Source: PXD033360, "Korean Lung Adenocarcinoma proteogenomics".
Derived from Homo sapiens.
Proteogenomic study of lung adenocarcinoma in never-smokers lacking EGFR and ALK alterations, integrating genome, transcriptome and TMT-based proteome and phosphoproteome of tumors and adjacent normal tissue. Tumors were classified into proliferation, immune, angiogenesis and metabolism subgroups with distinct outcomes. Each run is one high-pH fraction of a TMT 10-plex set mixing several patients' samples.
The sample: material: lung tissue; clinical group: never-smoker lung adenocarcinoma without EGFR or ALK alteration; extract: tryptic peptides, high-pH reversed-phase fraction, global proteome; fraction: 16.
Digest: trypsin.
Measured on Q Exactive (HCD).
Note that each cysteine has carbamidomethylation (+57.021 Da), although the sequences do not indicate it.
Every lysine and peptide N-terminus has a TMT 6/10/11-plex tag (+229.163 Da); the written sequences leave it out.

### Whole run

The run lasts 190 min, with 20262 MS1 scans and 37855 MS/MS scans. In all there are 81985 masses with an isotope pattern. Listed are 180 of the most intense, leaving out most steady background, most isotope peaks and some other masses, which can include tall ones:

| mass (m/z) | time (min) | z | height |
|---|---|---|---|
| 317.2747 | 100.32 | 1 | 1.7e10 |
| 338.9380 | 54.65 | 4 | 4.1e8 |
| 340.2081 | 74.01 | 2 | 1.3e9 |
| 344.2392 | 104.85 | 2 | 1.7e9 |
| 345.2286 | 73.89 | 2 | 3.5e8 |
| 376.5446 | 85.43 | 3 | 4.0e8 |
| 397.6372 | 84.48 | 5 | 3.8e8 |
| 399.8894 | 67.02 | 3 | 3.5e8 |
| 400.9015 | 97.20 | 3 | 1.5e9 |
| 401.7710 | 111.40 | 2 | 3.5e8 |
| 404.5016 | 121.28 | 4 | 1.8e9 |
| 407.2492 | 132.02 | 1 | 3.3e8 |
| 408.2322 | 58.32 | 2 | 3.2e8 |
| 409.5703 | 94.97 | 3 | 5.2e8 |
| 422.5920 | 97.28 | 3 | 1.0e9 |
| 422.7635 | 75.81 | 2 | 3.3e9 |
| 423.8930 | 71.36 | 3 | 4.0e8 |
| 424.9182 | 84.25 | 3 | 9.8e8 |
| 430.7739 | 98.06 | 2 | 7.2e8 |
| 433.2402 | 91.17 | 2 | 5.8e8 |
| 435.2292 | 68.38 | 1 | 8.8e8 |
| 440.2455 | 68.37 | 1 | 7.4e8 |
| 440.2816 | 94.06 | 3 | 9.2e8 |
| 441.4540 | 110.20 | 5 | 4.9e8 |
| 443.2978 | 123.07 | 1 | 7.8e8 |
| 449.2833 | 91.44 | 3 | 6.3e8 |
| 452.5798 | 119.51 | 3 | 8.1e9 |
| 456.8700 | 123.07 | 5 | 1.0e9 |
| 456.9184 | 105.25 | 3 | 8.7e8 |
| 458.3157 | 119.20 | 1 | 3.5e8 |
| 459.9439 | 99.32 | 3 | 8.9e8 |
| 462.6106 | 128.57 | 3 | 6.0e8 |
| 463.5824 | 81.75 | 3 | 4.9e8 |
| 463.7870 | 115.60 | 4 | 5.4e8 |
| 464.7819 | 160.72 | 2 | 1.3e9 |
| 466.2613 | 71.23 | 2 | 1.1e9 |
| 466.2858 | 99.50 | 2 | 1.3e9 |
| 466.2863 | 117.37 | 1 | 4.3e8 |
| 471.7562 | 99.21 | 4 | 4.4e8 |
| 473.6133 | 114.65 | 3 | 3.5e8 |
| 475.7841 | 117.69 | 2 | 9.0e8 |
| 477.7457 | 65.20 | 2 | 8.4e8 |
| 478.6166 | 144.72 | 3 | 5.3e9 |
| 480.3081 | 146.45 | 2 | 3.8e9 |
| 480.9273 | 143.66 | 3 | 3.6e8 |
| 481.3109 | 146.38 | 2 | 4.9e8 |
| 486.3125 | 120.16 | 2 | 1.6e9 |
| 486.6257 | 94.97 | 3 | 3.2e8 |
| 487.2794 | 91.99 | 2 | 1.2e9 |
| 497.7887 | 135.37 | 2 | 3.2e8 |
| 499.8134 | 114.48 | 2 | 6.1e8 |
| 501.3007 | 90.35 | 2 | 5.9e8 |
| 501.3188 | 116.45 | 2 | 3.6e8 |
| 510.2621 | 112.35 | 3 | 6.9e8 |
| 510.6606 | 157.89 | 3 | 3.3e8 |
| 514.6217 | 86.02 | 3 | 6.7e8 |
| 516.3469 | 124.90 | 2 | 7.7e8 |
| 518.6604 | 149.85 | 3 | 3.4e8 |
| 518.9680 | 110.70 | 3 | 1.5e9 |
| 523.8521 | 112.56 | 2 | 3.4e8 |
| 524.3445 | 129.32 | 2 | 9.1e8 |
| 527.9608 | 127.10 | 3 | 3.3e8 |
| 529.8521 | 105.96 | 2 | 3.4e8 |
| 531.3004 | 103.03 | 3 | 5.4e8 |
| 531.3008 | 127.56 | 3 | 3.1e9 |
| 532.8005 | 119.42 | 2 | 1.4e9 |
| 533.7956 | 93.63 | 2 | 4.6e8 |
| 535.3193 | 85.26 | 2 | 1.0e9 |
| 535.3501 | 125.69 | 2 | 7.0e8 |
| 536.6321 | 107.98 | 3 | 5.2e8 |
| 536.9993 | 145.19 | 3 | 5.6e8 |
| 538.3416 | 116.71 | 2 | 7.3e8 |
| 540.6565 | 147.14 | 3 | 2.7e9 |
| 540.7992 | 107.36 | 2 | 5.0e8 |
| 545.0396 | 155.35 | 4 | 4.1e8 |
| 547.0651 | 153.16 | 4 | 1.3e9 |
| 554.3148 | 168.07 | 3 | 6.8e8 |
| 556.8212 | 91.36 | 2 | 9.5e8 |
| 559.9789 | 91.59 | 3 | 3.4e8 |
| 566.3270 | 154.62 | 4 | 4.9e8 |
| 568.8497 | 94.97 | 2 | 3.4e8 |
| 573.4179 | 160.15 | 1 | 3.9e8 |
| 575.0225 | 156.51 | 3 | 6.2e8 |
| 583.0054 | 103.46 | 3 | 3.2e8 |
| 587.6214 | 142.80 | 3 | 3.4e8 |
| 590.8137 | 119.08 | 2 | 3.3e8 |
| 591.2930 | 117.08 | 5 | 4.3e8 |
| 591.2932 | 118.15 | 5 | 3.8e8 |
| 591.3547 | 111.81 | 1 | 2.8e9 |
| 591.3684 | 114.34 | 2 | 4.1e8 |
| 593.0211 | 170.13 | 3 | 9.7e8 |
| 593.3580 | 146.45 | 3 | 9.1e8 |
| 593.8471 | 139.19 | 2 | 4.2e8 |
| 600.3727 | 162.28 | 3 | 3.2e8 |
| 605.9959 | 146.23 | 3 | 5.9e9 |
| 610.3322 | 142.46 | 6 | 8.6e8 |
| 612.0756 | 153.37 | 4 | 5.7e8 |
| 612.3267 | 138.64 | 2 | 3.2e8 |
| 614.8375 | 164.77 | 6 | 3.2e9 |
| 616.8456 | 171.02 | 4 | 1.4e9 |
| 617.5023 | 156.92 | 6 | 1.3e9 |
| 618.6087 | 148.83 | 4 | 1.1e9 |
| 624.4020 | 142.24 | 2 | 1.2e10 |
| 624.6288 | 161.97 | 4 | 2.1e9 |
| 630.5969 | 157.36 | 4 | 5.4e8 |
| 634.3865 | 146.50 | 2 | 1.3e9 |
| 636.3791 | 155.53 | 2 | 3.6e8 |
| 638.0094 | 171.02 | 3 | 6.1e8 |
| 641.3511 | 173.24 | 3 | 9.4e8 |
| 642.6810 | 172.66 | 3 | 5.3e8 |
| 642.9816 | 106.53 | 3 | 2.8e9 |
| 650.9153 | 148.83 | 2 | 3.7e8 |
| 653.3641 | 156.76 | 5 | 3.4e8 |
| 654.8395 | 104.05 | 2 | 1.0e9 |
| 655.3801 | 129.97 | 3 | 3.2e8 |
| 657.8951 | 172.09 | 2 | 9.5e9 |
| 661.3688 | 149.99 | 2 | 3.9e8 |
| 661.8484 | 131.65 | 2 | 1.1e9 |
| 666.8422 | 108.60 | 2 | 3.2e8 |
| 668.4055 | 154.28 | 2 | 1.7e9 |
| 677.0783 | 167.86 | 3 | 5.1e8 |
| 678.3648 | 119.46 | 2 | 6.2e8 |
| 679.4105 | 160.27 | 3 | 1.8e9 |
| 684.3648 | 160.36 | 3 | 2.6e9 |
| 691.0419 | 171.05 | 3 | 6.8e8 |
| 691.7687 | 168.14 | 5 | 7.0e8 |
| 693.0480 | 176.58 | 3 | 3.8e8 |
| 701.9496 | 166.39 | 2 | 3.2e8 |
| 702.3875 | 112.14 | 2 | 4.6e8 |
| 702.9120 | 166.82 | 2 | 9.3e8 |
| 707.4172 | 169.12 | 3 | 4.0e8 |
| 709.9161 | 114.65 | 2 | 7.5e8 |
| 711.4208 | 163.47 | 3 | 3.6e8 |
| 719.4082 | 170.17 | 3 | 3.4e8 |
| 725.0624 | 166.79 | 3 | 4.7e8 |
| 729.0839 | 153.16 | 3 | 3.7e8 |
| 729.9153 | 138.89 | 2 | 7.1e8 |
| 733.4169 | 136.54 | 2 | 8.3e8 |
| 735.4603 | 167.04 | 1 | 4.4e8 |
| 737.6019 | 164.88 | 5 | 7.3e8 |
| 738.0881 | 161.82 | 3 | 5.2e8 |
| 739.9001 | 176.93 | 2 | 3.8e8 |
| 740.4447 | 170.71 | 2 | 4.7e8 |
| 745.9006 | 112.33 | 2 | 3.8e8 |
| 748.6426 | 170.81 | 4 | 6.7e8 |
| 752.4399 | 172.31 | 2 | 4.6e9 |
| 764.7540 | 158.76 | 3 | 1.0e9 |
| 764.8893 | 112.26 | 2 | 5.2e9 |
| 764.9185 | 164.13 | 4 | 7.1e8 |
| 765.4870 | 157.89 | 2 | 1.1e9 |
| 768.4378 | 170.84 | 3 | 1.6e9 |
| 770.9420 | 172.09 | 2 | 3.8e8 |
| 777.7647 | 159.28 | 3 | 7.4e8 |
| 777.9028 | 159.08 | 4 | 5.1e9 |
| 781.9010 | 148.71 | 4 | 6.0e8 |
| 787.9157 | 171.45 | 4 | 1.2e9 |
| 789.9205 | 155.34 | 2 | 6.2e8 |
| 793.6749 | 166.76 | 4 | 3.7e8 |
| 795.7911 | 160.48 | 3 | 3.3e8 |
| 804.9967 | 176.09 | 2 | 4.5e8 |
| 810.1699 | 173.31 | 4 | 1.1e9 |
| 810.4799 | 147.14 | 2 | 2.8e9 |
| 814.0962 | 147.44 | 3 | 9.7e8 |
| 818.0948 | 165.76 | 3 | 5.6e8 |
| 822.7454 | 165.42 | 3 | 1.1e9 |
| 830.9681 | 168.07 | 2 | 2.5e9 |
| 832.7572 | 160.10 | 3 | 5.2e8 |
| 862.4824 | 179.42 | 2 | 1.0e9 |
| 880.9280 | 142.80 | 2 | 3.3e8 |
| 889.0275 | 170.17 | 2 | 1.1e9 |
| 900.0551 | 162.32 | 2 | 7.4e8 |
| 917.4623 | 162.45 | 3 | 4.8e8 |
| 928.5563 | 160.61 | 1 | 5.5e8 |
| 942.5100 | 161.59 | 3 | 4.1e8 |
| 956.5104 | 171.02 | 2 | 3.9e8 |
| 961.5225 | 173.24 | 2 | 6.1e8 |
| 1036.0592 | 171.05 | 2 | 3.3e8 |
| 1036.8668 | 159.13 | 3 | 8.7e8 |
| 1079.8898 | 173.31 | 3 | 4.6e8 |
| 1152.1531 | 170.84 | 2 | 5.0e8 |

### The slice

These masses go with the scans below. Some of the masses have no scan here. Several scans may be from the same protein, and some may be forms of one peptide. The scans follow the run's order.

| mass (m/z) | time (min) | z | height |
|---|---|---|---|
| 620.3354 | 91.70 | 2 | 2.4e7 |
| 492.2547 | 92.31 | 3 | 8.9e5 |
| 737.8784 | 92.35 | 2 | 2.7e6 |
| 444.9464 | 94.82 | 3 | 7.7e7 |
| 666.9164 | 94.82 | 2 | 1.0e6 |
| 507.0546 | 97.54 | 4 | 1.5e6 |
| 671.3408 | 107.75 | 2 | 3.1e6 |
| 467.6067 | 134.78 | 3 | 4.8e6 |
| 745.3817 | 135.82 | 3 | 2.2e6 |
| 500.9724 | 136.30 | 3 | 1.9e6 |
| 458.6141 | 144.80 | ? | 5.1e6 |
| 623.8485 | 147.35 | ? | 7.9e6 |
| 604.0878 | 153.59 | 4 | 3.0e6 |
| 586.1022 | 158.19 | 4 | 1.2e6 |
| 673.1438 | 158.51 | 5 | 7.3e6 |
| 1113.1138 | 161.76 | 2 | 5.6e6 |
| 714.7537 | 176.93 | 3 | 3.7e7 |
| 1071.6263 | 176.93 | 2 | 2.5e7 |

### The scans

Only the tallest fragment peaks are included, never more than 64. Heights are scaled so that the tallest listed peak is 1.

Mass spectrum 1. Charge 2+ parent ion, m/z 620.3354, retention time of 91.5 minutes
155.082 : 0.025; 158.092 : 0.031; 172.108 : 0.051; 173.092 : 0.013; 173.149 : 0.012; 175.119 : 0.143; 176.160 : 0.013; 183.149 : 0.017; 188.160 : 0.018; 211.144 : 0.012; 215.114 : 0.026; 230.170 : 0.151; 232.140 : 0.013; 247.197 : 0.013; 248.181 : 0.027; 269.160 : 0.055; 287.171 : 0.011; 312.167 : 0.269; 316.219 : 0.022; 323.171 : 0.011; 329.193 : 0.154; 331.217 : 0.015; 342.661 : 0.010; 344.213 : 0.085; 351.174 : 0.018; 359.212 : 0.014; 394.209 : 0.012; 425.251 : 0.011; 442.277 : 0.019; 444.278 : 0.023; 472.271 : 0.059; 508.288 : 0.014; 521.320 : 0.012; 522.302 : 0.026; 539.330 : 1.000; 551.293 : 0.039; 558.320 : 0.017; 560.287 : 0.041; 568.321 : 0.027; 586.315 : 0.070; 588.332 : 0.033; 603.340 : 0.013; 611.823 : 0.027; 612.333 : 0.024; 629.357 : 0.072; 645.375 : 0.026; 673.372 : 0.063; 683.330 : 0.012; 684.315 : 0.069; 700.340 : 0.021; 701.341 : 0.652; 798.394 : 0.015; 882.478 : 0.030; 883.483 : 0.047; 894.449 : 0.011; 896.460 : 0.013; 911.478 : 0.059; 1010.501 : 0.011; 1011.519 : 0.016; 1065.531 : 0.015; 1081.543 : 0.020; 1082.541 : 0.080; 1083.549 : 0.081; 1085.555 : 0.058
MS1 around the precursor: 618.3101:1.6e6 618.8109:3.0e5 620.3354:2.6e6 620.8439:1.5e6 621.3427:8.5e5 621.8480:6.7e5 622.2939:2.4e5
Interpreted peaks:
155.082 → internal PG
158.092 → y1-NH3
175.119 → y1
183.149 → internal PL-CO
211.144 → internal PL
215.114 → y2-NH3
230.170 → tag ion
232.140 → y2
312.167 → y3-NH3
316.219 → a1
329.193 → y3
344.213 → b1
425.251 → y4-NH3
442.277 → y4
444.278 → a2
472.271 → b2
522.302 → y5-NH3
539.330 → y5
558.320 → a3
586.315 → b3
611.823 → p-NH3++
683.330 → b4-H2O
684.315 → b4-NH3
701.341 → b4
798.394 → b5
883.483 → a6
894.449 → b6-NH3
896.460 → y8
911.478 → b6
Candidates:
  NQNDPLPGR, probability 0.99
Protein: Cold shock domain-containing protein E1 (CSDE1, O75534)
Likely interfering peptide: EGGSLPPQAR, charge 2, m/z 620.85; its peaks: b4 560.287, y5 568.321, b5 673.372, y9 882.478

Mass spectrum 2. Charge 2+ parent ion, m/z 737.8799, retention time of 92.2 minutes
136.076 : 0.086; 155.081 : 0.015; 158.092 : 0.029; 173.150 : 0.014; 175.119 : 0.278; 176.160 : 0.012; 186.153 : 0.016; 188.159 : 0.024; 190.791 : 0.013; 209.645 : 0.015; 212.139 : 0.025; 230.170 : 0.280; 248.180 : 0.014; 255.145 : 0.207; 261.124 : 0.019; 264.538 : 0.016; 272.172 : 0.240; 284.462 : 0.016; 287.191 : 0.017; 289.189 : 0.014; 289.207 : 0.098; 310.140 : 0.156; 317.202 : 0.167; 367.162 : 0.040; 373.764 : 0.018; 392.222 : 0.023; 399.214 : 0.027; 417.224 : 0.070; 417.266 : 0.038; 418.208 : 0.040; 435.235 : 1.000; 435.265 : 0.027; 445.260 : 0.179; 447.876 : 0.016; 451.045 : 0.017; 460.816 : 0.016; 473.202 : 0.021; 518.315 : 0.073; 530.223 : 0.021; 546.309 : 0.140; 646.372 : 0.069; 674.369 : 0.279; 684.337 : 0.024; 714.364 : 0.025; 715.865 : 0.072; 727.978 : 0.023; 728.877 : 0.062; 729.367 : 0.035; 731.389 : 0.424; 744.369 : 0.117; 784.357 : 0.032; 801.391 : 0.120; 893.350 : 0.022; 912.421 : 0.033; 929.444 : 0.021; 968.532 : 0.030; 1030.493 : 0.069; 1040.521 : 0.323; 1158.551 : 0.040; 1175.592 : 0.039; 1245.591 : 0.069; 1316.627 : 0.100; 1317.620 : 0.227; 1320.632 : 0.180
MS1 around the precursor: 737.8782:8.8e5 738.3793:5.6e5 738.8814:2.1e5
Interpreted peaks:
136.076 → immonium Y
155.081 → internal GP
158.092 → y1-NH3
175.119 → y1
230.170 → tag ion
255.145 → y2-NH3
261.124 → internal YP
272.172 → y2
289.207 → a1
310.140 → internal PPD
317.202 → b1
367.162 → internal GPPD
417.224 → y3-H2O
417.266 → a2
418.208 → y3-NH3
435.235 → y3
445.260 → b2
473.202 → internal PPDY
518.315 → a3
546.309 → b3
646.372 → a4
674.369 → b4
714.364 → b5-NH3
728.877 → p-H2O++
729.367 → p-NH3++
731.389 → b5
744.369 → y6
784.357 → y7-NH3
801.391 → y7
912.421 → y8-NH3
929.444 → y8
1030.493 → y9
1040.521 → b8
1158.551 → y10
Candidates:
  SQTQGPPDYPR, probability 0.99
Protein: Large ribosomal subunit protein mL49 (MRPL49, Q13405)

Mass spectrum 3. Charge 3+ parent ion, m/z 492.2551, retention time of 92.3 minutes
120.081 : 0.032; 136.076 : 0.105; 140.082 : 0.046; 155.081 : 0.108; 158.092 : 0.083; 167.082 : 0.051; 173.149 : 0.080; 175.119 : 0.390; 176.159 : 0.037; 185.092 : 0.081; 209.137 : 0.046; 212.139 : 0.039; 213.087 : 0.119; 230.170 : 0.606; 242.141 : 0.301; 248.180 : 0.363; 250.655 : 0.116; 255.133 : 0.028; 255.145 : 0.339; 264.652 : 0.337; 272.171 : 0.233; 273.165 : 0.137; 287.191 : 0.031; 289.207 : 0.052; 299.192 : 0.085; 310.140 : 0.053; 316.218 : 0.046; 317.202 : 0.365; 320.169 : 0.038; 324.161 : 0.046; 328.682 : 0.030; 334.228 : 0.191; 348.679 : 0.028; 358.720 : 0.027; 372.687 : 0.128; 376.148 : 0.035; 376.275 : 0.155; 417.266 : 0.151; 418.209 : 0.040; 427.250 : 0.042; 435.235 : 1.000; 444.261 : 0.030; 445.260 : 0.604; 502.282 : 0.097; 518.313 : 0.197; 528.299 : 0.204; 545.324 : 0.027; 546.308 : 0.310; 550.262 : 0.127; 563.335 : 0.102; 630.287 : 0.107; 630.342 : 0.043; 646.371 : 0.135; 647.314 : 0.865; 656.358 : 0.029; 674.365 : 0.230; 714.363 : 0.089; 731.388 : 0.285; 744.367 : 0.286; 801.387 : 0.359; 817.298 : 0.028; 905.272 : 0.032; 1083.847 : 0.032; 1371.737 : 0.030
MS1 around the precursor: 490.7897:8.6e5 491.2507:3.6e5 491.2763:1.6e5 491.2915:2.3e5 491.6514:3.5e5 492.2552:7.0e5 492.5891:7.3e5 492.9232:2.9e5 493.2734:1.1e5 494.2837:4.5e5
Same neutral mass as scan 2, at another charge and at about the same time. The peaks in common include that scan's b3, b4, b5, y1, y2, y3, y6 and y7.
Interpreted peaks:
136.076 → immonium Y
155.081 → internal GP
158.092 → y1-NH3
175.119 → y1
185.092 → internal PD-CO
213.087 → internal PD
230.170 → tag ion
255.145 → y2-NH3
272.171 → y2
289.207 → a1
310.140 → internal PPD
317.202 → b1
324.161 → y5++
372.687 → y6++
376.148 → internal PDY
417.266 → a2
418.209 → y3-NH3
427.250 → b2-H2O
435.235 → y3
445.260 → b2
518.313 → a3
528.299 → b3-H2O
546.308 → b3
550.262 → y4
630.287 → y5-NH3
646.371 → a4
647.314 → y5
656.358 → b4-H2O
674.365 → b4
714.363 → b5-NH3
731.388 → b5
744.367 → y6
801.387 → y7
Candidates:
  SQTQGPPDYPR, probability 0.99
Protein: Large ribosomal subunit protein mL49 (MRPL49, Q13405)

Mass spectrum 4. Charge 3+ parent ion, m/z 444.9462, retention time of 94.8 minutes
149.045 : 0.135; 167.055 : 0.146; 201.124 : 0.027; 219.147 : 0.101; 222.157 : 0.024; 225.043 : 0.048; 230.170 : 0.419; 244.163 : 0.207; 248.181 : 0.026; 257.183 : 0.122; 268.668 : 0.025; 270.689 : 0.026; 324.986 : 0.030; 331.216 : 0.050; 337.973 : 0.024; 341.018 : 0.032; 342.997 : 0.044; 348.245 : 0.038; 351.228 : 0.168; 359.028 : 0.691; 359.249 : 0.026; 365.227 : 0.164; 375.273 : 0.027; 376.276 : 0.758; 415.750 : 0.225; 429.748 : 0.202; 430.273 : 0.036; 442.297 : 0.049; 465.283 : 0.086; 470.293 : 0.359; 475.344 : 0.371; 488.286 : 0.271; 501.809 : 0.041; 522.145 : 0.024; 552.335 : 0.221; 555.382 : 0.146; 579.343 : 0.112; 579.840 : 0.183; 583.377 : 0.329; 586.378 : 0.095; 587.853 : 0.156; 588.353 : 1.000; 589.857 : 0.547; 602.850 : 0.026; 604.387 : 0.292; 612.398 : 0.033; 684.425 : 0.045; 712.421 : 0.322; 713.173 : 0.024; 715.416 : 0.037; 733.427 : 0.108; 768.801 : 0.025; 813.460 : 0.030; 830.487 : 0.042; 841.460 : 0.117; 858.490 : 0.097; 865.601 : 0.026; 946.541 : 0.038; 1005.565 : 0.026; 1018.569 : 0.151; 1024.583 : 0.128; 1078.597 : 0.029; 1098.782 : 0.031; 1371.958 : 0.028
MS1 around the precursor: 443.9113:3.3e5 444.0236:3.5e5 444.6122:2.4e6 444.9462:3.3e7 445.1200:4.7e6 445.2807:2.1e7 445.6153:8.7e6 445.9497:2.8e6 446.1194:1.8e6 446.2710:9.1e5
Interpreted peaks:
230.170 → tag ion
244.163 → b2++
331.216 → b1
359.249 → y1-NH3
365.227 → b4++
376.276 → y1
429.748 → b5++
470.293 → b2-NH3
475.344 → y2
501.809 → y6++
583.377 → b3-NH3
586.378 → y3-H2O
604.387 → y3
712.421 → b4-NH3
715.416 → y4-H2O
733.427 → y4
830.487 → a5
841.460 → b5-NH3
858.490 → b5
Candidates:
  TRLEEVK, probability 0.99
Protein: Endoplasmic reticulum aminopeptidase 1 (ERAP1, Q9NZ08)

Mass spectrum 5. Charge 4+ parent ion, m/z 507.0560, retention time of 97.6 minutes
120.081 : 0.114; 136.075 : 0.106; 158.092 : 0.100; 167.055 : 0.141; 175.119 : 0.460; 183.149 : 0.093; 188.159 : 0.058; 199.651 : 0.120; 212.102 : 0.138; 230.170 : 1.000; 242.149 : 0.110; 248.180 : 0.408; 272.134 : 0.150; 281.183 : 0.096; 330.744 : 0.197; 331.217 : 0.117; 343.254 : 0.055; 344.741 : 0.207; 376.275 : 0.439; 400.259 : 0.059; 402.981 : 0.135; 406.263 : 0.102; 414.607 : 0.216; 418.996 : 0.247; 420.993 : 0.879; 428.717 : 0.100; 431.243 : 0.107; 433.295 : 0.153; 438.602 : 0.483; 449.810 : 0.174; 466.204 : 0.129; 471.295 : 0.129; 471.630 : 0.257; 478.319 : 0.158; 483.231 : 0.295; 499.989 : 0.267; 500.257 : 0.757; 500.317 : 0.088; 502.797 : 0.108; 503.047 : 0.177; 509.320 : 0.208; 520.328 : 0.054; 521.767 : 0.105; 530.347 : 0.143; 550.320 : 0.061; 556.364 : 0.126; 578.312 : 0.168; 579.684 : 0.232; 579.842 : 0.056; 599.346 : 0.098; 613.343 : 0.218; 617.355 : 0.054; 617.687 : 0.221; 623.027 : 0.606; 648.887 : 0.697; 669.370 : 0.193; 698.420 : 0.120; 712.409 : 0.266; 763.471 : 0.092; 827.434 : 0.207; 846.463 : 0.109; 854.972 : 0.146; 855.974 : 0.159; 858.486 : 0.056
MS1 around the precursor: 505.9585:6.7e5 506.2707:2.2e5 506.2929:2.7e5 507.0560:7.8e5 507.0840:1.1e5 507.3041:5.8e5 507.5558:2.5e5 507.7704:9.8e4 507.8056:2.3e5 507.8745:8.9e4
Interpreted peaks:
158.092 → y1-NH3
175.119 → y1
212.102 → internal PN
230.170 → tag ion
272.134 → y2-NH3
331.217 → b1
344.741 → b2++
400.259 → b7+++
438.602 → b8+++
449.810 → b4++
471.630 → b9+++
478.319 → b5++
483.231 → y4-NH3
500.257 → y4
502.797 → p-NH3++++
503.047 → p-NH3++++ isotope
509.320 → b10+++
579.684 → b12+++
613.343 → y5
648.887 → b8-NH3++
669.370 → y12++
698.420 → b9-NH3++
712.409 → y6
763.471 → b10++
827.434 → y7
Candidates:
  TKPLGSRDVLPNNR, probability 0.99
Protein: Tripeptidyl-peptidase 2 (TPP2, P29144)

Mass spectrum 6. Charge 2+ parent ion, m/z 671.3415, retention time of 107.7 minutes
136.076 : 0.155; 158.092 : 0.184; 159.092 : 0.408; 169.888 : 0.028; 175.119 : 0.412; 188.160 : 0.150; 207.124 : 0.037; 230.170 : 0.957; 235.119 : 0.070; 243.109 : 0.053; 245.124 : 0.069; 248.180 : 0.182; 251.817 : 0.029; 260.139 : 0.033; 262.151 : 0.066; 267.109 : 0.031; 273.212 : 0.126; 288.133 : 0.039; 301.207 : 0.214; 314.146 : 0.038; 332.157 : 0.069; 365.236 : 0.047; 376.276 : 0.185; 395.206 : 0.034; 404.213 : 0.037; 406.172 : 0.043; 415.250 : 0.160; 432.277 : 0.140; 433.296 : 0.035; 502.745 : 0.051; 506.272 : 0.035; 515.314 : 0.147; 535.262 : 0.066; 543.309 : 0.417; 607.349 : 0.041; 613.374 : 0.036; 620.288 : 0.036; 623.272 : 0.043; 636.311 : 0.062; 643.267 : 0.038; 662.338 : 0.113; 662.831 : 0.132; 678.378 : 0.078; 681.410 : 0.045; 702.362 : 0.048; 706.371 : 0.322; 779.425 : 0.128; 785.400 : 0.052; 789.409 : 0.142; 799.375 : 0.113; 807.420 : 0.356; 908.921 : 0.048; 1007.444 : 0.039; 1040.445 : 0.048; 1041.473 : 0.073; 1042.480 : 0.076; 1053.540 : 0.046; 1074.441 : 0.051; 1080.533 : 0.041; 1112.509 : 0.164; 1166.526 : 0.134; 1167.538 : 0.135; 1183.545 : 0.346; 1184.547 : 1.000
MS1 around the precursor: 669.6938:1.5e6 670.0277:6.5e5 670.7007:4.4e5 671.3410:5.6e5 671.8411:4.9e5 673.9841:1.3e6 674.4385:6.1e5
Interpreted peaks:
136.076 → immonium Y
158.092 → y1-NH3
159.092 → immonium W
175.119 → y1
230.170 → tag ion
243.109 → internal NQ
245.124 → y2-NH3
260.139 → internal TW-CO
262.151 → y2
273.212 → a1
288.133 → internal TW
301.207 → b1
332.157 → y3-NH3
406.172 → internal NQY
415.250 → b2
515.314 → a3
535.262 → y4
543.309 → b3
636.311 → y5
662.338 → p-H2O++
662.831 → p-NH3++
678.378 → a4
706.371 → b4
779.425 → a5
789.409 → b5-H2O
799.375 → y6
807.420 → b5
1041.473 → y8
1042.480 → y8 isotope
1080.533 → b7
Candidates:
  ANQYTWSSR, probability 0.99
Protein: Tripeptidyl-peptidase 2 (TPP2, P29144)

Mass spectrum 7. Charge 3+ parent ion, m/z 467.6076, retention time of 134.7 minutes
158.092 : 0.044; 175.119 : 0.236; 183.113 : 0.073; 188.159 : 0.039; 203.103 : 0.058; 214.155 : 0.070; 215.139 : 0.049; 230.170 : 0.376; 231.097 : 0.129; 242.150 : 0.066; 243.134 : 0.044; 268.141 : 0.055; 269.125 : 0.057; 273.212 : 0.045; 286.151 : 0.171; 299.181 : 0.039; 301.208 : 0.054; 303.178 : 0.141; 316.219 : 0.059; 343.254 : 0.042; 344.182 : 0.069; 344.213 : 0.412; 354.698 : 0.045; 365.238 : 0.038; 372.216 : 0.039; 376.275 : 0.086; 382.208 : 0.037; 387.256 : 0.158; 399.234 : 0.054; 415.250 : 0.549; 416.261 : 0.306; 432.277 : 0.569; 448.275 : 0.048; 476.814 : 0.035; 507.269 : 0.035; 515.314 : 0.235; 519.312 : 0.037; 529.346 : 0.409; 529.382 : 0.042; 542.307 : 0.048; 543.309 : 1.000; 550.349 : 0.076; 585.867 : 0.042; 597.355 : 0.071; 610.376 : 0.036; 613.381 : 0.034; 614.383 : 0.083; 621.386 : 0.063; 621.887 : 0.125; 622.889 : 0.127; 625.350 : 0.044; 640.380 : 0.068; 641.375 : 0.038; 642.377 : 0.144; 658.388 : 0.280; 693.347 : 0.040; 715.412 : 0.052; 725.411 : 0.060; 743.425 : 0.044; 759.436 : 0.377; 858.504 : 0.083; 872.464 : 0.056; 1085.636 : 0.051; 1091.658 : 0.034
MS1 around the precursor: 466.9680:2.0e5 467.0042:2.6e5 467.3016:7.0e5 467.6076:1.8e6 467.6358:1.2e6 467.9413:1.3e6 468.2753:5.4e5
Interpreted peaks:
158.092 → y1-NH3
175.119 → y1
203.103 → internal TE-CO
214.155 → internal LQ-CO
215.139 → internal EL-CO
230.170 → tag ion
231.097 → internal TE
242.150 → internal LQ
243.134 → internal EL
286.151 → y2-NH3
303.178 → y2
316.219 → a1
344.182 → internal TEL
344.213 → b1
387.256 → a2
399.234 → y3-NH3
415.250 → b2
416.261 → y3
515.314 → a3
529.346 → y4
543.309 → b3
614.383 → a4
625.350 → b4-NH3
640.380 → y5-H2O
642.377 → b4
658.388 → y5
725.411 → b5-H2O
743.425 → b5
759.436 → y6
858.504 → y7
872.464 → b6
Candidates:
  NAQVTELLQR, probability 0.99
Protein: Signal transducer and activator of transcription 2 (STAT2, P52630)

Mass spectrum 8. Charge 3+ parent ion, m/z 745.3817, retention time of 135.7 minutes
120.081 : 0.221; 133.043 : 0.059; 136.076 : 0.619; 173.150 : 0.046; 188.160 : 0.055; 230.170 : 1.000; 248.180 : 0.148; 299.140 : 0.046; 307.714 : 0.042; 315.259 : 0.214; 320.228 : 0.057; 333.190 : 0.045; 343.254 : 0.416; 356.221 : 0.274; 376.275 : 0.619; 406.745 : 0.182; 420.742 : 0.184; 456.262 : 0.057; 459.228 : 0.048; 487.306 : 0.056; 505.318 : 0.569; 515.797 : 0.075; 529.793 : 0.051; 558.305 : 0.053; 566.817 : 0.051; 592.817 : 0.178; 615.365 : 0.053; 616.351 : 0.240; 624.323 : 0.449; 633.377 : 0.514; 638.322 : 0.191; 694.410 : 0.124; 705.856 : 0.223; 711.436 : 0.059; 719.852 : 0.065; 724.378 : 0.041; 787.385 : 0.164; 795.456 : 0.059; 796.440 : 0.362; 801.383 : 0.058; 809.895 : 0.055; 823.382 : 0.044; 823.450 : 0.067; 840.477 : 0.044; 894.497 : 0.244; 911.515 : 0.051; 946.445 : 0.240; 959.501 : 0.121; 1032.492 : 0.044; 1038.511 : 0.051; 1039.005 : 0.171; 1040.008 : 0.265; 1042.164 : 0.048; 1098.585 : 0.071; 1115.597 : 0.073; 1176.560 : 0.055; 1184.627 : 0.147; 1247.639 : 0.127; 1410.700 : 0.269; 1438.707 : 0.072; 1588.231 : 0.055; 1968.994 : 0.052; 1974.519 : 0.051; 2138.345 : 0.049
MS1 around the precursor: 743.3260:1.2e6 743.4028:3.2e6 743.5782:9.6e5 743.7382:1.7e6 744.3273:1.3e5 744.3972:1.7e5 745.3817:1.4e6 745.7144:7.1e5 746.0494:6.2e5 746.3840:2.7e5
Interpreted peaks:
120.081 → immonium F
133.043 → immonium C(cam)
136.076 → immonium Y
230.170 → tag ion
315.259 → a1
343.254 → b1
356.221 → b4++
376.275 → y1
420.742 → b5++
456.262 → b6++
487.306 → y2-H2O
505.318 → y2
529.793 → b7++
558.305 → b8++
615.365 → y3-H2O
616.351 → y3-NH3
633.377 → y3
638.322 → b9++
694.410 → b4-NH3
711.436 → b4
719.852 → b10++
796.440 → y4
801.383 → b11++
823.450 → b5-NH3
840.477 → b5
911.515 → b6
946.445 → y13++
959.501 → y5
1098.585 → b8-NH3
1115.597 → b8
1176.560 → y7
1410.700 → a10
1438.707 → b10
Candidates:
  IPRDEAFGCYYQEK, probability 0.99
Protein: Signal transducer and activator of transcription 2 (STAT2, P52630)

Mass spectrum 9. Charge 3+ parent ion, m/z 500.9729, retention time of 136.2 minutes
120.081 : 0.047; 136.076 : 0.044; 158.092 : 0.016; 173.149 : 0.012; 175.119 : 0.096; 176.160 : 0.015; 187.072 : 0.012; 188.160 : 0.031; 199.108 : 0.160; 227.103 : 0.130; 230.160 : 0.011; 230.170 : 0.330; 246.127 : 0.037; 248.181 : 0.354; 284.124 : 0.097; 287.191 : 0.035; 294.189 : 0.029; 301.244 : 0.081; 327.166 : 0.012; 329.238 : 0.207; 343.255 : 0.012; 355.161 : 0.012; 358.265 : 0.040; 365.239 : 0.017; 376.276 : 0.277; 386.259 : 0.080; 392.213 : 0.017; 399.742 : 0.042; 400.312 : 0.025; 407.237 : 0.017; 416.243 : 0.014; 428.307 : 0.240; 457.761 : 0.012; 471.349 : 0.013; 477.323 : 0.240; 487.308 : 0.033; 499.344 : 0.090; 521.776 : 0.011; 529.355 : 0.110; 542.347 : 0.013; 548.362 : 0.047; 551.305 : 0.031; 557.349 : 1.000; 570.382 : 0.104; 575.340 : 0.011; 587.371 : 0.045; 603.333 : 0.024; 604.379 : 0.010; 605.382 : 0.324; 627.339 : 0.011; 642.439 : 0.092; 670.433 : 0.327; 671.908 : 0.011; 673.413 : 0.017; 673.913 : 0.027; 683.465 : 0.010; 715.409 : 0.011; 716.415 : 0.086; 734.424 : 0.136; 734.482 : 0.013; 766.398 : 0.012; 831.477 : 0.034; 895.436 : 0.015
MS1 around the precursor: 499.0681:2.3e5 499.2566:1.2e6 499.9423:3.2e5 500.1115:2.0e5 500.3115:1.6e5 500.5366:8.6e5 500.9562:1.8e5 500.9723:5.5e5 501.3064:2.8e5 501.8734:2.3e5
Interpreted peaks:
187.072 → internal EG
199.108 → internal PE-CO
227.103 → internal PE
230.160 → y2-H2O++
230.170 → tag ion
284.124 → internal PEG
294.189 → y4-H2O++
301.244 → a1
329.238 → b1
355.161 → internal PEGA
358.265 → y1-H2O
376.276 → y1
400.312 → a2
407.237 → y6-H2O++
416.243 → y6++
428.307 → b2
477.323 → y2
529.355 → a3
548.362 → y3
557.349 → b3
587.371 → y4-H2O
605.382 → y4
642.439 → a4
670.433 → b4
716.415 → y5-H2O
734.424 → y5
831.477 → y6
Candidates:
  VVEIPEGATK, probability 0.99
Protein: Thrombospondin type-1 domain-containing protein 4 (THSD4, Q6ZMP0)

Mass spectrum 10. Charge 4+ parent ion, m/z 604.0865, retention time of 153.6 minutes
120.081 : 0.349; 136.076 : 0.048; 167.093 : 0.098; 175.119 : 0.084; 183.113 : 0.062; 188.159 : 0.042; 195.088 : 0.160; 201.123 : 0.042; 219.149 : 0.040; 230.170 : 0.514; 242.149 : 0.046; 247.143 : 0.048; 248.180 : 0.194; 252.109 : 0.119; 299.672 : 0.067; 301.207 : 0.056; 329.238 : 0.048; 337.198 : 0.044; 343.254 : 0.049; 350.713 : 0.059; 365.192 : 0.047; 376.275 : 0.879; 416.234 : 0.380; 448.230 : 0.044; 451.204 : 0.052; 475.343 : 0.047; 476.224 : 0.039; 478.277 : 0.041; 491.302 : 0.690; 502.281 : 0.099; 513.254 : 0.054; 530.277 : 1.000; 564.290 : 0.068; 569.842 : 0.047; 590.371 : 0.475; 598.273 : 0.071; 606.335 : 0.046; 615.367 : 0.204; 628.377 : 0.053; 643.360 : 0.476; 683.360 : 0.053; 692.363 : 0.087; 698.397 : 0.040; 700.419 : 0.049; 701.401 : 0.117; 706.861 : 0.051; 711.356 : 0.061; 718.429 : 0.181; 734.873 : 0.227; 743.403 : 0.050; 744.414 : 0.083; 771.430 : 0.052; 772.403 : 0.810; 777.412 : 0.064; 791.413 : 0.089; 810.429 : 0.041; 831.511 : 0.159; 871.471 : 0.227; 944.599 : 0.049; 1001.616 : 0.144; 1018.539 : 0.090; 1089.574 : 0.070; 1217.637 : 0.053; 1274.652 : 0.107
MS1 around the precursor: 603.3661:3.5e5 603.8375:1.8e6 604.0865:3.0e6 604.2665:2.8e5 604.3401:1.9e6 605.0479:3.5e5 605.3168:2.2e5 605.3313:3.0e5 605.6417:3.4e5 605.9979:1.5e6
Interpreted peaks:
120.081 → immonium F
167.093 → internal GH-CO
195.088 → internal GH
219.149 → internal VF-CO
230.170 → tag ion
242.149 → internal IQ
247.143 → internal VF
252.109 → internal GHG
301.207 → b1
350.713 → y4-H2O++
365.192 → internal GHGI
376.275 → y1
416.234 → b2
491.302 → y2
502.281 → a3
513.254 → b3-NH3
530.277 → b3
569.842 → y8++
590.371 → y3
615.367 → a4
643.360 → b4
700.419 → y4-H2O
701.401 → y4-NH3
718.429 → y4
734.873 → b12++
771.430 → y12++
772.403 → b5
791.413 → b13++
831.511 → y5
871.471 → b6
944.599 → y6
1001.616 → y7
1018.539 → b7
1089.574 → b8
1217.637 → b9
1274.652 → b10
Candidates:
  ADNIEVFAQGHGIIQVDK picked at isotope +1, probability 0.99
Protein: Tripeptidyl-peptidase 2 (TPP2, P29144)

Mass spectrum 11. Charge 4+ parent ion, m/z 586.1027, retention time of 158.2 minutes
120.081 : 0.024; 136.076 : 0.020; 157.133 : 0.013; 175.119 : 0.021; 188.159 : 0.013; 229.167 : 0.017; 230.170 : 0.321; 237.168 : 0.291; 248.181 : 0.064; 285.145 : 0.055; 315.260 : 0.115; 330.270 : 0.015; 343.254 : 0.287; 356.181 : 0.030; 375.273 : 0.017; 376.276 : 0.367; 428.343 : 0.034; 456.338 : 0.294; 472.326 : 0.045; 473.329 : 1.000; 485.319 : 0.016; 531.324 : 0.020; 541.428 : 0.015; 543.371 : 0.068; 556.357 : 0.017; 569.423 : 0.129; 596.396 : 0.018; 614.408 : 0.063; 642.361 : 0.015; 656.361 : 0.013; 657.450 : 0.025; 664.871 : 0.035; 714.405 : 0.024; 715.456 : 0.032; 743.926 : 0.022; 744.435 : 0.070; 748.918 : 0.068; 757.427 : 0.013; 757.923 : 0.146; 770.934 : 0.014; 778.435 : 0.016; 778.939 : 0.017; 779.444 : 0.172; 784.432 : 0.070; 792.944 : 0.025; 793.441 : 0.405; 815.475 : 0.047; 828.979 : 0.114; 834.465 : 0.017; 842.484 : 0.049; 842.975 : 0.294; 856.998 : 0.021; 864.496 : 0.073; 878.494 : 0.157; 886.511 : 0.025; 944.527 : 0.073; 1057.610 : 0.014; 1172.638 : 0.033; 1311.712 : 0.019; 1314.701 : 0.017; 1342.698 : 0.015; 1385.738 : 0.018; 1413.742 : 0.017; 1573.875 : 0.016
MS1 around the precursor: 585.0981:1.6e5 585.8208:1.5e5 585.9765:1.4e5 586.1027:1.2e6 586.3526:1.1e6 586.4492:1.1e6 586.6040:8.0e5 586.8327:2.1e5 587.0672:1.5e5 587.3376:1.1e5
Interpreted peaks:
230.170 → tag ion
237.168 → y2++
315.260 → a1
343.254 → b1
376.276 → y1
428.343 → a2
456.338 → b2
473.329 → y2
543.371 → b3
596.396 → b4-H2O
614.408 → b4
656.361 → b10-NH3++
657.450 → y4
664.871 → b10++
714.405 → b11++
715.456 → b5
748.918 → b12-H2O++
757.923 → b12++
784.432 → b13-H2O++
793.441 → b13++
834.465 → b14-NH3++
842.975 → b14++
864.496 → y14++
878.494 → b15++
944.527 → b7
1057.610 → b8
1172.638 → b9
1311.712 → b10-NH3
Candidates:
  ILSATNDLDRVSAVALPK, probability 0.99
Protein: Mediator of RNA polymerase II transcription subunit 16 (MED16, Q9Y2X0)

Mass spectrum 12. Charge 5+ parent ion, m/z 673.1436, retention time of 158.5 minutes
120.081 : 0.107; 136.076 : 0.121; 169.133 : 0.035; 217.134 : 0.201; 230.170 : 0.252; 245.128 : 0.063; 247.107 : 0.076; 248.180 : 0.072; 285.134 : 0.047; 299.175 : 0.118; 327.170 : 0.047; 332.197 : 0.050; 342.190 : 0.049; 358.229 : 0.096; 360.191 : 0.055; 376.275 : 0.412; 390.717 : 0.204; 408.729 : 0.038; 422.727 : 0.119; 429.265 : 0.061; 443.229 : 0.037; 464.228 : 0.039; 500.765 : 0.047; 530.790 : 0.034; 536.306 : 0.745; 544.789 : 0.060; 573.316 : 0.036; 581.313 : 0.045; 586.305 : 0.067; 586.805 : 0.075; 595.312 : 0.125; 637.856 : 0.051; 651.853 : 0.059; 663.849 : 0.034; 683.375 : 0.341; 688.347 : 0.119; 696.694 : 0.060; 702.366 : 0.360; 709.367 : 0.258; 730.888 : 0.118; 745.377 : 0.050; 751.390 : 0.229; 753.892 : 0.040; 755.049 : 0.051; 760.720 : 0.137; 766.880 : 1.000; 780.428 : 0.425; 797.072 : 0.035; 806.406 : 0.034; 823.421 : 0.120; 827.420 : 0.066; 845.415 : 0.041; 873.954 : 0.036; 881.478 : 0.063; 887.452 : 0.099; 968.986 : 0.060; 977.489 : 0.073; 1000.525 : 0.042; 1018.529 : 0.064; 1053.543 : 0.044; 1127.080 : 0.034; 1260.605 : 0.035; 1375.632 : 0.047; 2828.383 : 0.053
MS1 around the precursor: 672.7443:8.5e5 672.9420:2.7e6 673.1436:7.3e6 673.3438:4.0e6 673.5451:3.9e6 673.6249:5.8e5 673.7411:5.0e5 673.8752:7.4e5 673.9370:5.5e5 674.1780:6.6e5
Interpreted peaks:
120.081 → immonium F
136.076 → immonium Y
217.134 → internal PF-CO
230.170 → tag ion
245.128 → internal PF
285.134 → internal FH
342.190 → y3++
358.229 → b1
376.275 → y1
390.717 → y4++
422.727 → b6++
429.265 → b2
500.765 → y6-H2O++
536.306 → y2
544.789 → b8++
573.316 → b4
586.305 → b9-H2O++
586.805 → b9-NH3++
595.312 → b9++
651.853 → b10++
683.375 → y3
688.347 → b5
709.367 → b11++
766.880 → b12++
780.428 → y4
823.421 → b13++
827.420 → b6-NH3
881.478 → y5
887.452 → b14++
968.986 → b15++
1000.525 → y6-H2O
1018.529 → y6
Candidates:
  QAGSDRPFTLDDLQYM[+15.9949]IFHTPFCK, probability 0.99
Protein: Hydroxymethylglutaryl-CoA synthase, mitochondrial (HMGCS2, P54868)

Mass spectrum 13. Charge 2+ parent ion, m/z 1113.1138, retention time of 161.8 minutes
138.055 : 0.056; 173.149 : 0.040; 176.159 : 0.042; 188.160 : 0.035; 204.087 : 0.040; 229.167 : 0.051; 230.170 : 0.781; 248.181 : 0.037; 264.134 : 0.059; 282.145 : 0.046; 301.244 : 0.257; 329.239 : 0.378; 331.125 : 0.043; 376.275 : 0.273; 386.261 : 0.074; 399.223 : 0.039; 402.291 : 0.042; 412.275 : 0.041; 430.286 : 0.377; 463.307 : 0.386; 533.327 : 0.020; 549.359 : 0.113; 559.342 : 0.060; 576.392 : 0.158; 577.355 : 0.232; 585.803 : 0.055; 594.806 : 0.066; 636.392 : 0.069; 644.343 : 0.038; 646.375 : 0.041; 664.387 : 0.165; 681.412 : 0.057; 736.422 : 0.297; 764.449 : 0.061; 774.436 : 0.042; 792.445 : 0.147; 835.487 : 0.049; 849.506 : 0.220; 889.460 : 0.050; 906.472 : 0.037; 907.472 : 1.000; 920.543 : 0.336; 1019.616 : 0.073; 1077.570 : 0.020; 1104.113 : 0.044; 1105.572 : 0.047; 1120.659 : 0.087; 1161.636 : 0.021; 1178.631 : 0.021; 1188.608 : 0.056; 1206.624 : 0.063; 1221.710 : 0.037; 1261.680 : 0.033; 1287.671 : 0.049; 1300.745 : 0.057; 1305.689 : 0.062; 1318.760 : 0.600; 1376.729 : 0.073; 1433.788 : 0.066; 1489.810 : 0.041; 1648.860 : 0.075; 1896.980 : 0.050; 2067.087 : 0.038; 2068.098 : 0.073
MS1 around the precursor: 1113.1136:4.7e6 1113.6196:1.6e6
Interpreted peaks:
230.170 → tag ion
301.244 → a1
329.239 → b1
331.125 → internal SQD
376.275 → y1
399.223 → internal PTTV
402.291 → a2
412.275 → b2-H2O
430.286 → b2
463.307 → y2
549.359 → a3
559.342 → b3-H2O
576.392 → y3
577.355 → b3
636.392 → a4
646.375 → b4-H2O
664.387 → b4
736.422 → y4
764.449 → a5
774.436 → b5-H2O
792.445 → b5
849.506 → y5
889.460 → b6-H2O
907.472 → b6
920.543 → y6
1019.616 → y7
1104.113 → p-H2O++
1105.572 → b8
1120.659 → y8
1178.631 → a9
1188.608 → b9-H2O
1206.624 → b9
1221.710 → y9
1287.671 → b10-H2O
1300.745 → y10-H2O
1305.689 → b10
1318.760 → y10
1376.729 → b11
1433.788 → y11
1489.810 → b12
1896.980 → y15
Candidates:
  VTFSQDPTTVALCISK, probability 0.99
Protein: Nectin-2 (NECTIN2, Q92692)

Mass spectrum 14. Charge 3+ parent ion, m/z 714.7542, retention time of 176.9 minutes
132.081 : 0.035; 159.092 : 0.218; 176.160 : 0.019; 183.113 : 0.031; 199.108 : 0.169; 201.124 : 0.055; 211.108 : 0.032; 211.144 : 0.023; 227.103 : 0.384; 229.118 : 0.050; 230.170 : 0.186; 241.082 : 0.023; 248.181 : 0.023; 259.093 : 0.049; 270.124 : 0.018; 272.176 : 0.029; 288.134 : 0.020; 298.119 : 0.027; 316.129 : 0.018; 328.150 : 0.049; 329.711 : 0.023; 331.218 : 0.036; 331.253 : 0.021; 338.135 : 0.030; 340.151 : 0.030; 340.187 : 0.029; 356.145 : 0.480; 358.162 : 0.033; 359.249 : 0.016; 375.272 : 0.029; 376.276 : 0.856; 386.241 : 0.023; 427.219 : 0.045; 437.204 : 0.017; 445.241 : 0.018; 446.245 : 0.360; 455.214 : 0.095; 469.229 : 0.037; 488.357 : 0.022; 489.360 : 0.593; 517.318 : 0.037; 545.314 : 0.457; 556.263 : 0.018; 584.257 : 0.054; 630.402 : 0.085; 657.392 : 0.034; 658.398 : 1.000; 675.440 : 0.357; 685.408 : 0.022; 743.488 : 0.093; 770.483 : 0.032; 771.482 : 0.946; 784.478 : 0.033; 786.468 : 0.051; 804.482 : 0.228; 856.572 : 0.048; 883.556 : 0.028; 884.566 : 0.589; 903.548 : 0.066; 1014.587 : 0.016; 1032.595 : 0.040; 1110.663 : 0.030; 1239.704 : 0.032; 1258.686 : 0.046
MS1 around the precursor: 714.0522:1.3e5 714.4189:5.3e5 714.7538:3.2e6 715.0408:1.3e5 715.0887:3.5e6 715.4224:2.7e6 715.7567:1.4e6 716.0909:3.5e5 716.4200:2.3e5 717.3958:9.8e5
Interpreted peaks:
159.092 → immonium W
199.108 → internal PE-CO
201.124 → internal EV-CO
211.108 → internal EV-H2O
211.144 → internal LP
227.103 → internal PE
229.118 → internal EV
230.170 → tag ion
241.082 → internal EE-H2O
259.093 → internal EE
288.134 → internal EW-CO
298.119 → internal EW-H2O
316.129 → internal EW
329.711 → y3-NH3++
331.218 → b1
338.135 → internal PEE-H2O
340.151 → internal EEV-H2O
340.187 → internal LPE
356.145 → internal PEE
358.162 → internal EEV
359.249 → y1-NH3
376.276 → y1
446.245 → b2
455.214 → internal PEEV
469.229 → internal LPEE
489.360 → y2
517.318 → a3
545.314 → b3
584.257 → internal PEEVE
630.402 → a4
658.398 → b4
675.440 → y3
743.488 → a5
771.482 → b5
786.468 → y4-H2O
804.482 → y4
856.572 → a6
884.566 → b6
903.548 → y5
1014.587 → y6-H2O
1032.595 → y6
1110.663 → b8
1239.704 → b9
1258.686 → y8
Candidates:
  TDVLILPEEVEWIK, probability 0.99
Protein: Endoplasmic reticulum aminopeptidase 1 (ERAP1, Q9NZ08)

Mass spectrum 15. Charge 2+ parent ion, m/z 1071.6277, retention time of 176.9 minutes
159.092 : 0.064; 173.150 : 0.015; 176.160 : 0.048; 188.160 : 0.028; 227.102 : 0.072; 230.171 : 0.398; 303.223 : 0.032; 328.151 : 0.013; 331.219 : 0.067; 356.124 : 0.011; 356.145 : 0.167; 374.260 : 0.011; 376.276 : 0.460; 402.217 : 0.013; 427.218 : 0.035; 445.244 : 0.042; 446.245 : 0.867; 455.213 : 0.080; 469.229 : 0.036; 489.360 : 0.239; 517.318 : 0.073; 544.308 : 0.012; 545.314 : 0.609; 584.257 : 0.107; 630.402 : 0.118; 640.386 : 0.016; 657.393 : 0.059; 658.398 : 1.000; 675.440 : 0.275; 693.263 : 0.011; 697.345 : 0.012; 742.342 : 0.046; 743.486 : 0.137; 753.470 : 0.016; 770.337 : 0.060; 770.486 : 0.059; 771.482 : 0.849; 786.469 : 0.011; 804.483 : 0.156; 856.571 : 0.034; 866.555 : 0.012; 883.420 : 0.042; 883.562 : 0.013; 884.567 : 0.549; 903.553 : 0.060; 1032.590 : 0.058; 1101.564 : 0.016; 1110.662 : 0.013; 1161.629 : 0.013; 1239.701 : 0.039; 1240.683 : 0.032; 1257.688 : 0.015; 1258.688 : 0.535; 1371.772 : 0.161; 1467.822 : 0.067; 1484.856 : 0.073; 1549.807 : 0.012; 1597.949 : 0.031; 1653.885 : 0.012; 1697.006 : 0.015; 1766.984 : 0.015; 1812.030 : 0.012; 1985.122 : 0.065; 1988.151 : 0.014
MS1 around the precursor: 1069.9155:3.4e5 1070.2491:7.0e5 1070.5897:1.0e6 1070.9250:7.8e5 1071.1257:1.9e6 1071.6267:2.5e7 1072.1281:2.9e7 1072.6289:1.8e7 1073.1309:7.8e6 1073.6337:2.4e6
Same neutral mass as scan 14, at another charge and at about the same time. Shared peaks include that scan's b9, y1, y2, y3, y4, y5, y6 and y8.
Interpreted peaks:
159.092 → immonium W
227.102 → internal PE
230.171 → tag ion
303.223 → a1
331.219 → b1
356.145 → internal PEE
376.276 → y1
446.245 → b2
455.213 → internal PEEV
469.229 → internal LPEE
489.360 → y2
517.318 → a3
545.314 → b3
584.257 → internal PEEVE
630.402 → a4
640.386 → b4-H2O
658.398 → b4
675.440 → y3
743.486 → a5
753.470 → b5-H2O
770.337 → internal PEEVEW
771.482 → b5
786.469 → y4-H2O
804.483 → y4
856.571 → a6
866.555 → b6-H2O
884.567 → b6
903.553 → y5
1032.590 → y6
1110.662 → b8
1161.629 → y7
1239.701 → b9
1240.683 → y8-H2O
1258.688 → y8
1371.772 → y9
1467.822 → b11
1484.856 → y10
1597.949 → y11
1653.885 → b12
1697.006 → y12
1766.984 → b13
1812.030 → y13
Candidates:
  TDVLILPEEVEWIK, probability 0.99
Protein: Endoplasmic reticulum aminopeptidase 1 (ERAP1, Q9NZ08)

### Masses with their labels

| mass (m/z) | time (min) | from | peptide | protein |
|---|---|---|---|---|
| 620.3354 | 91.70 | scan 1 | NQNDPLPGR | CSDE1 |
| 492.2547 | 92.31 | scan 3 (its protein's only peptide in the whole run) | SQTQGPPDYPR | MRPL49 (rests on one peptide) |
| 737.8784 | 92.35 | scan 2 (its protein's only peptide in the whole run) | SQTQGPPDYPR | MRPL49 (rests on one peptide) |
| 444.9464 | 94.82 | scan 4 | TRLEEVK | ERAP1 |
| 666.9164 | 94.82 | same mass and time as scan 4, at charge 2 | TRLEEVK | ERAP1 |
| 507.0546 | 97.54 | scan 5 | TKPLGSRDVLPNNR | TPP2 |
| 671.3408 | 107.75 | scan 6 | ANQYTWSSR | TPP2 |
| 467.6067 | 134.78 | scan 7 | NAQVTELLQR | STAT2 |
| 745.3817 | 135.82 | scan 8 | IPRDEAFGCYYQEK | STAT2 |
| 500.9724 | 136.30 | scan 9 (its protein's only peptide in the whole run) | VVEIPEGATK | THSD4 (rests on one peptide) |
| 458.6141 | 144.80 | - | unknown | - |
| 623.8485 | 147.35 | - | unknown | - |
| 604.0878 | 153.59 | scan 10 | ADNIEVFAQGHGIIQVDK picked at isotope +1 | TPP2 |
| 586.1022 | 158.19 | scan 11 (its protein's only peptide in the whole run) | ILSATNDLDRVSAVALPK | MED16 (rests on one peptide) |
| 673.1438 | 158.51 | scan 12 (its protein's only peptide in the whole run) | QAGSDRPFTLDDLQYM[+15.9949]IFHTPFCK | HMGCS2 (rests on one peptide) |
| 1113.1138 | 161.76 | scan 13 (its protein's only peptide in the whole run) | VTFSQDPTTVALCISK | NECTIN2 (rests on one peptide) |
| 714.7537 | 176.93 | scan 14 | TDVLILPEEVEWIK | ERAP1 |
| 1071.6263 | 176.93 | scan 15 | TDVLILPEEVEWIK | ERAP1 |

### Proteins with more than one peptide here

- Scans 4, 14 and 15: 2 peptides of Endoplasmic reticulum aminopeptidase 1 (ERAP1, Q9NZ08). These scans cover residues 586-599 and 886-892 of its 941 residues.
- Scans 5, 6 and 10: 3 peptides of Tripeptidyl-peptidase 2 (TPP2, P29144). These scans cover residues 404-412, 489-506 and 804-817 of its 1249 residues.
- Scans 7 and 8: 2 peptides of Signal transducer and activator of transcription 2 (STAT2, P52630). These scans cover residues 301-310 and 668-681 of its 851 residues.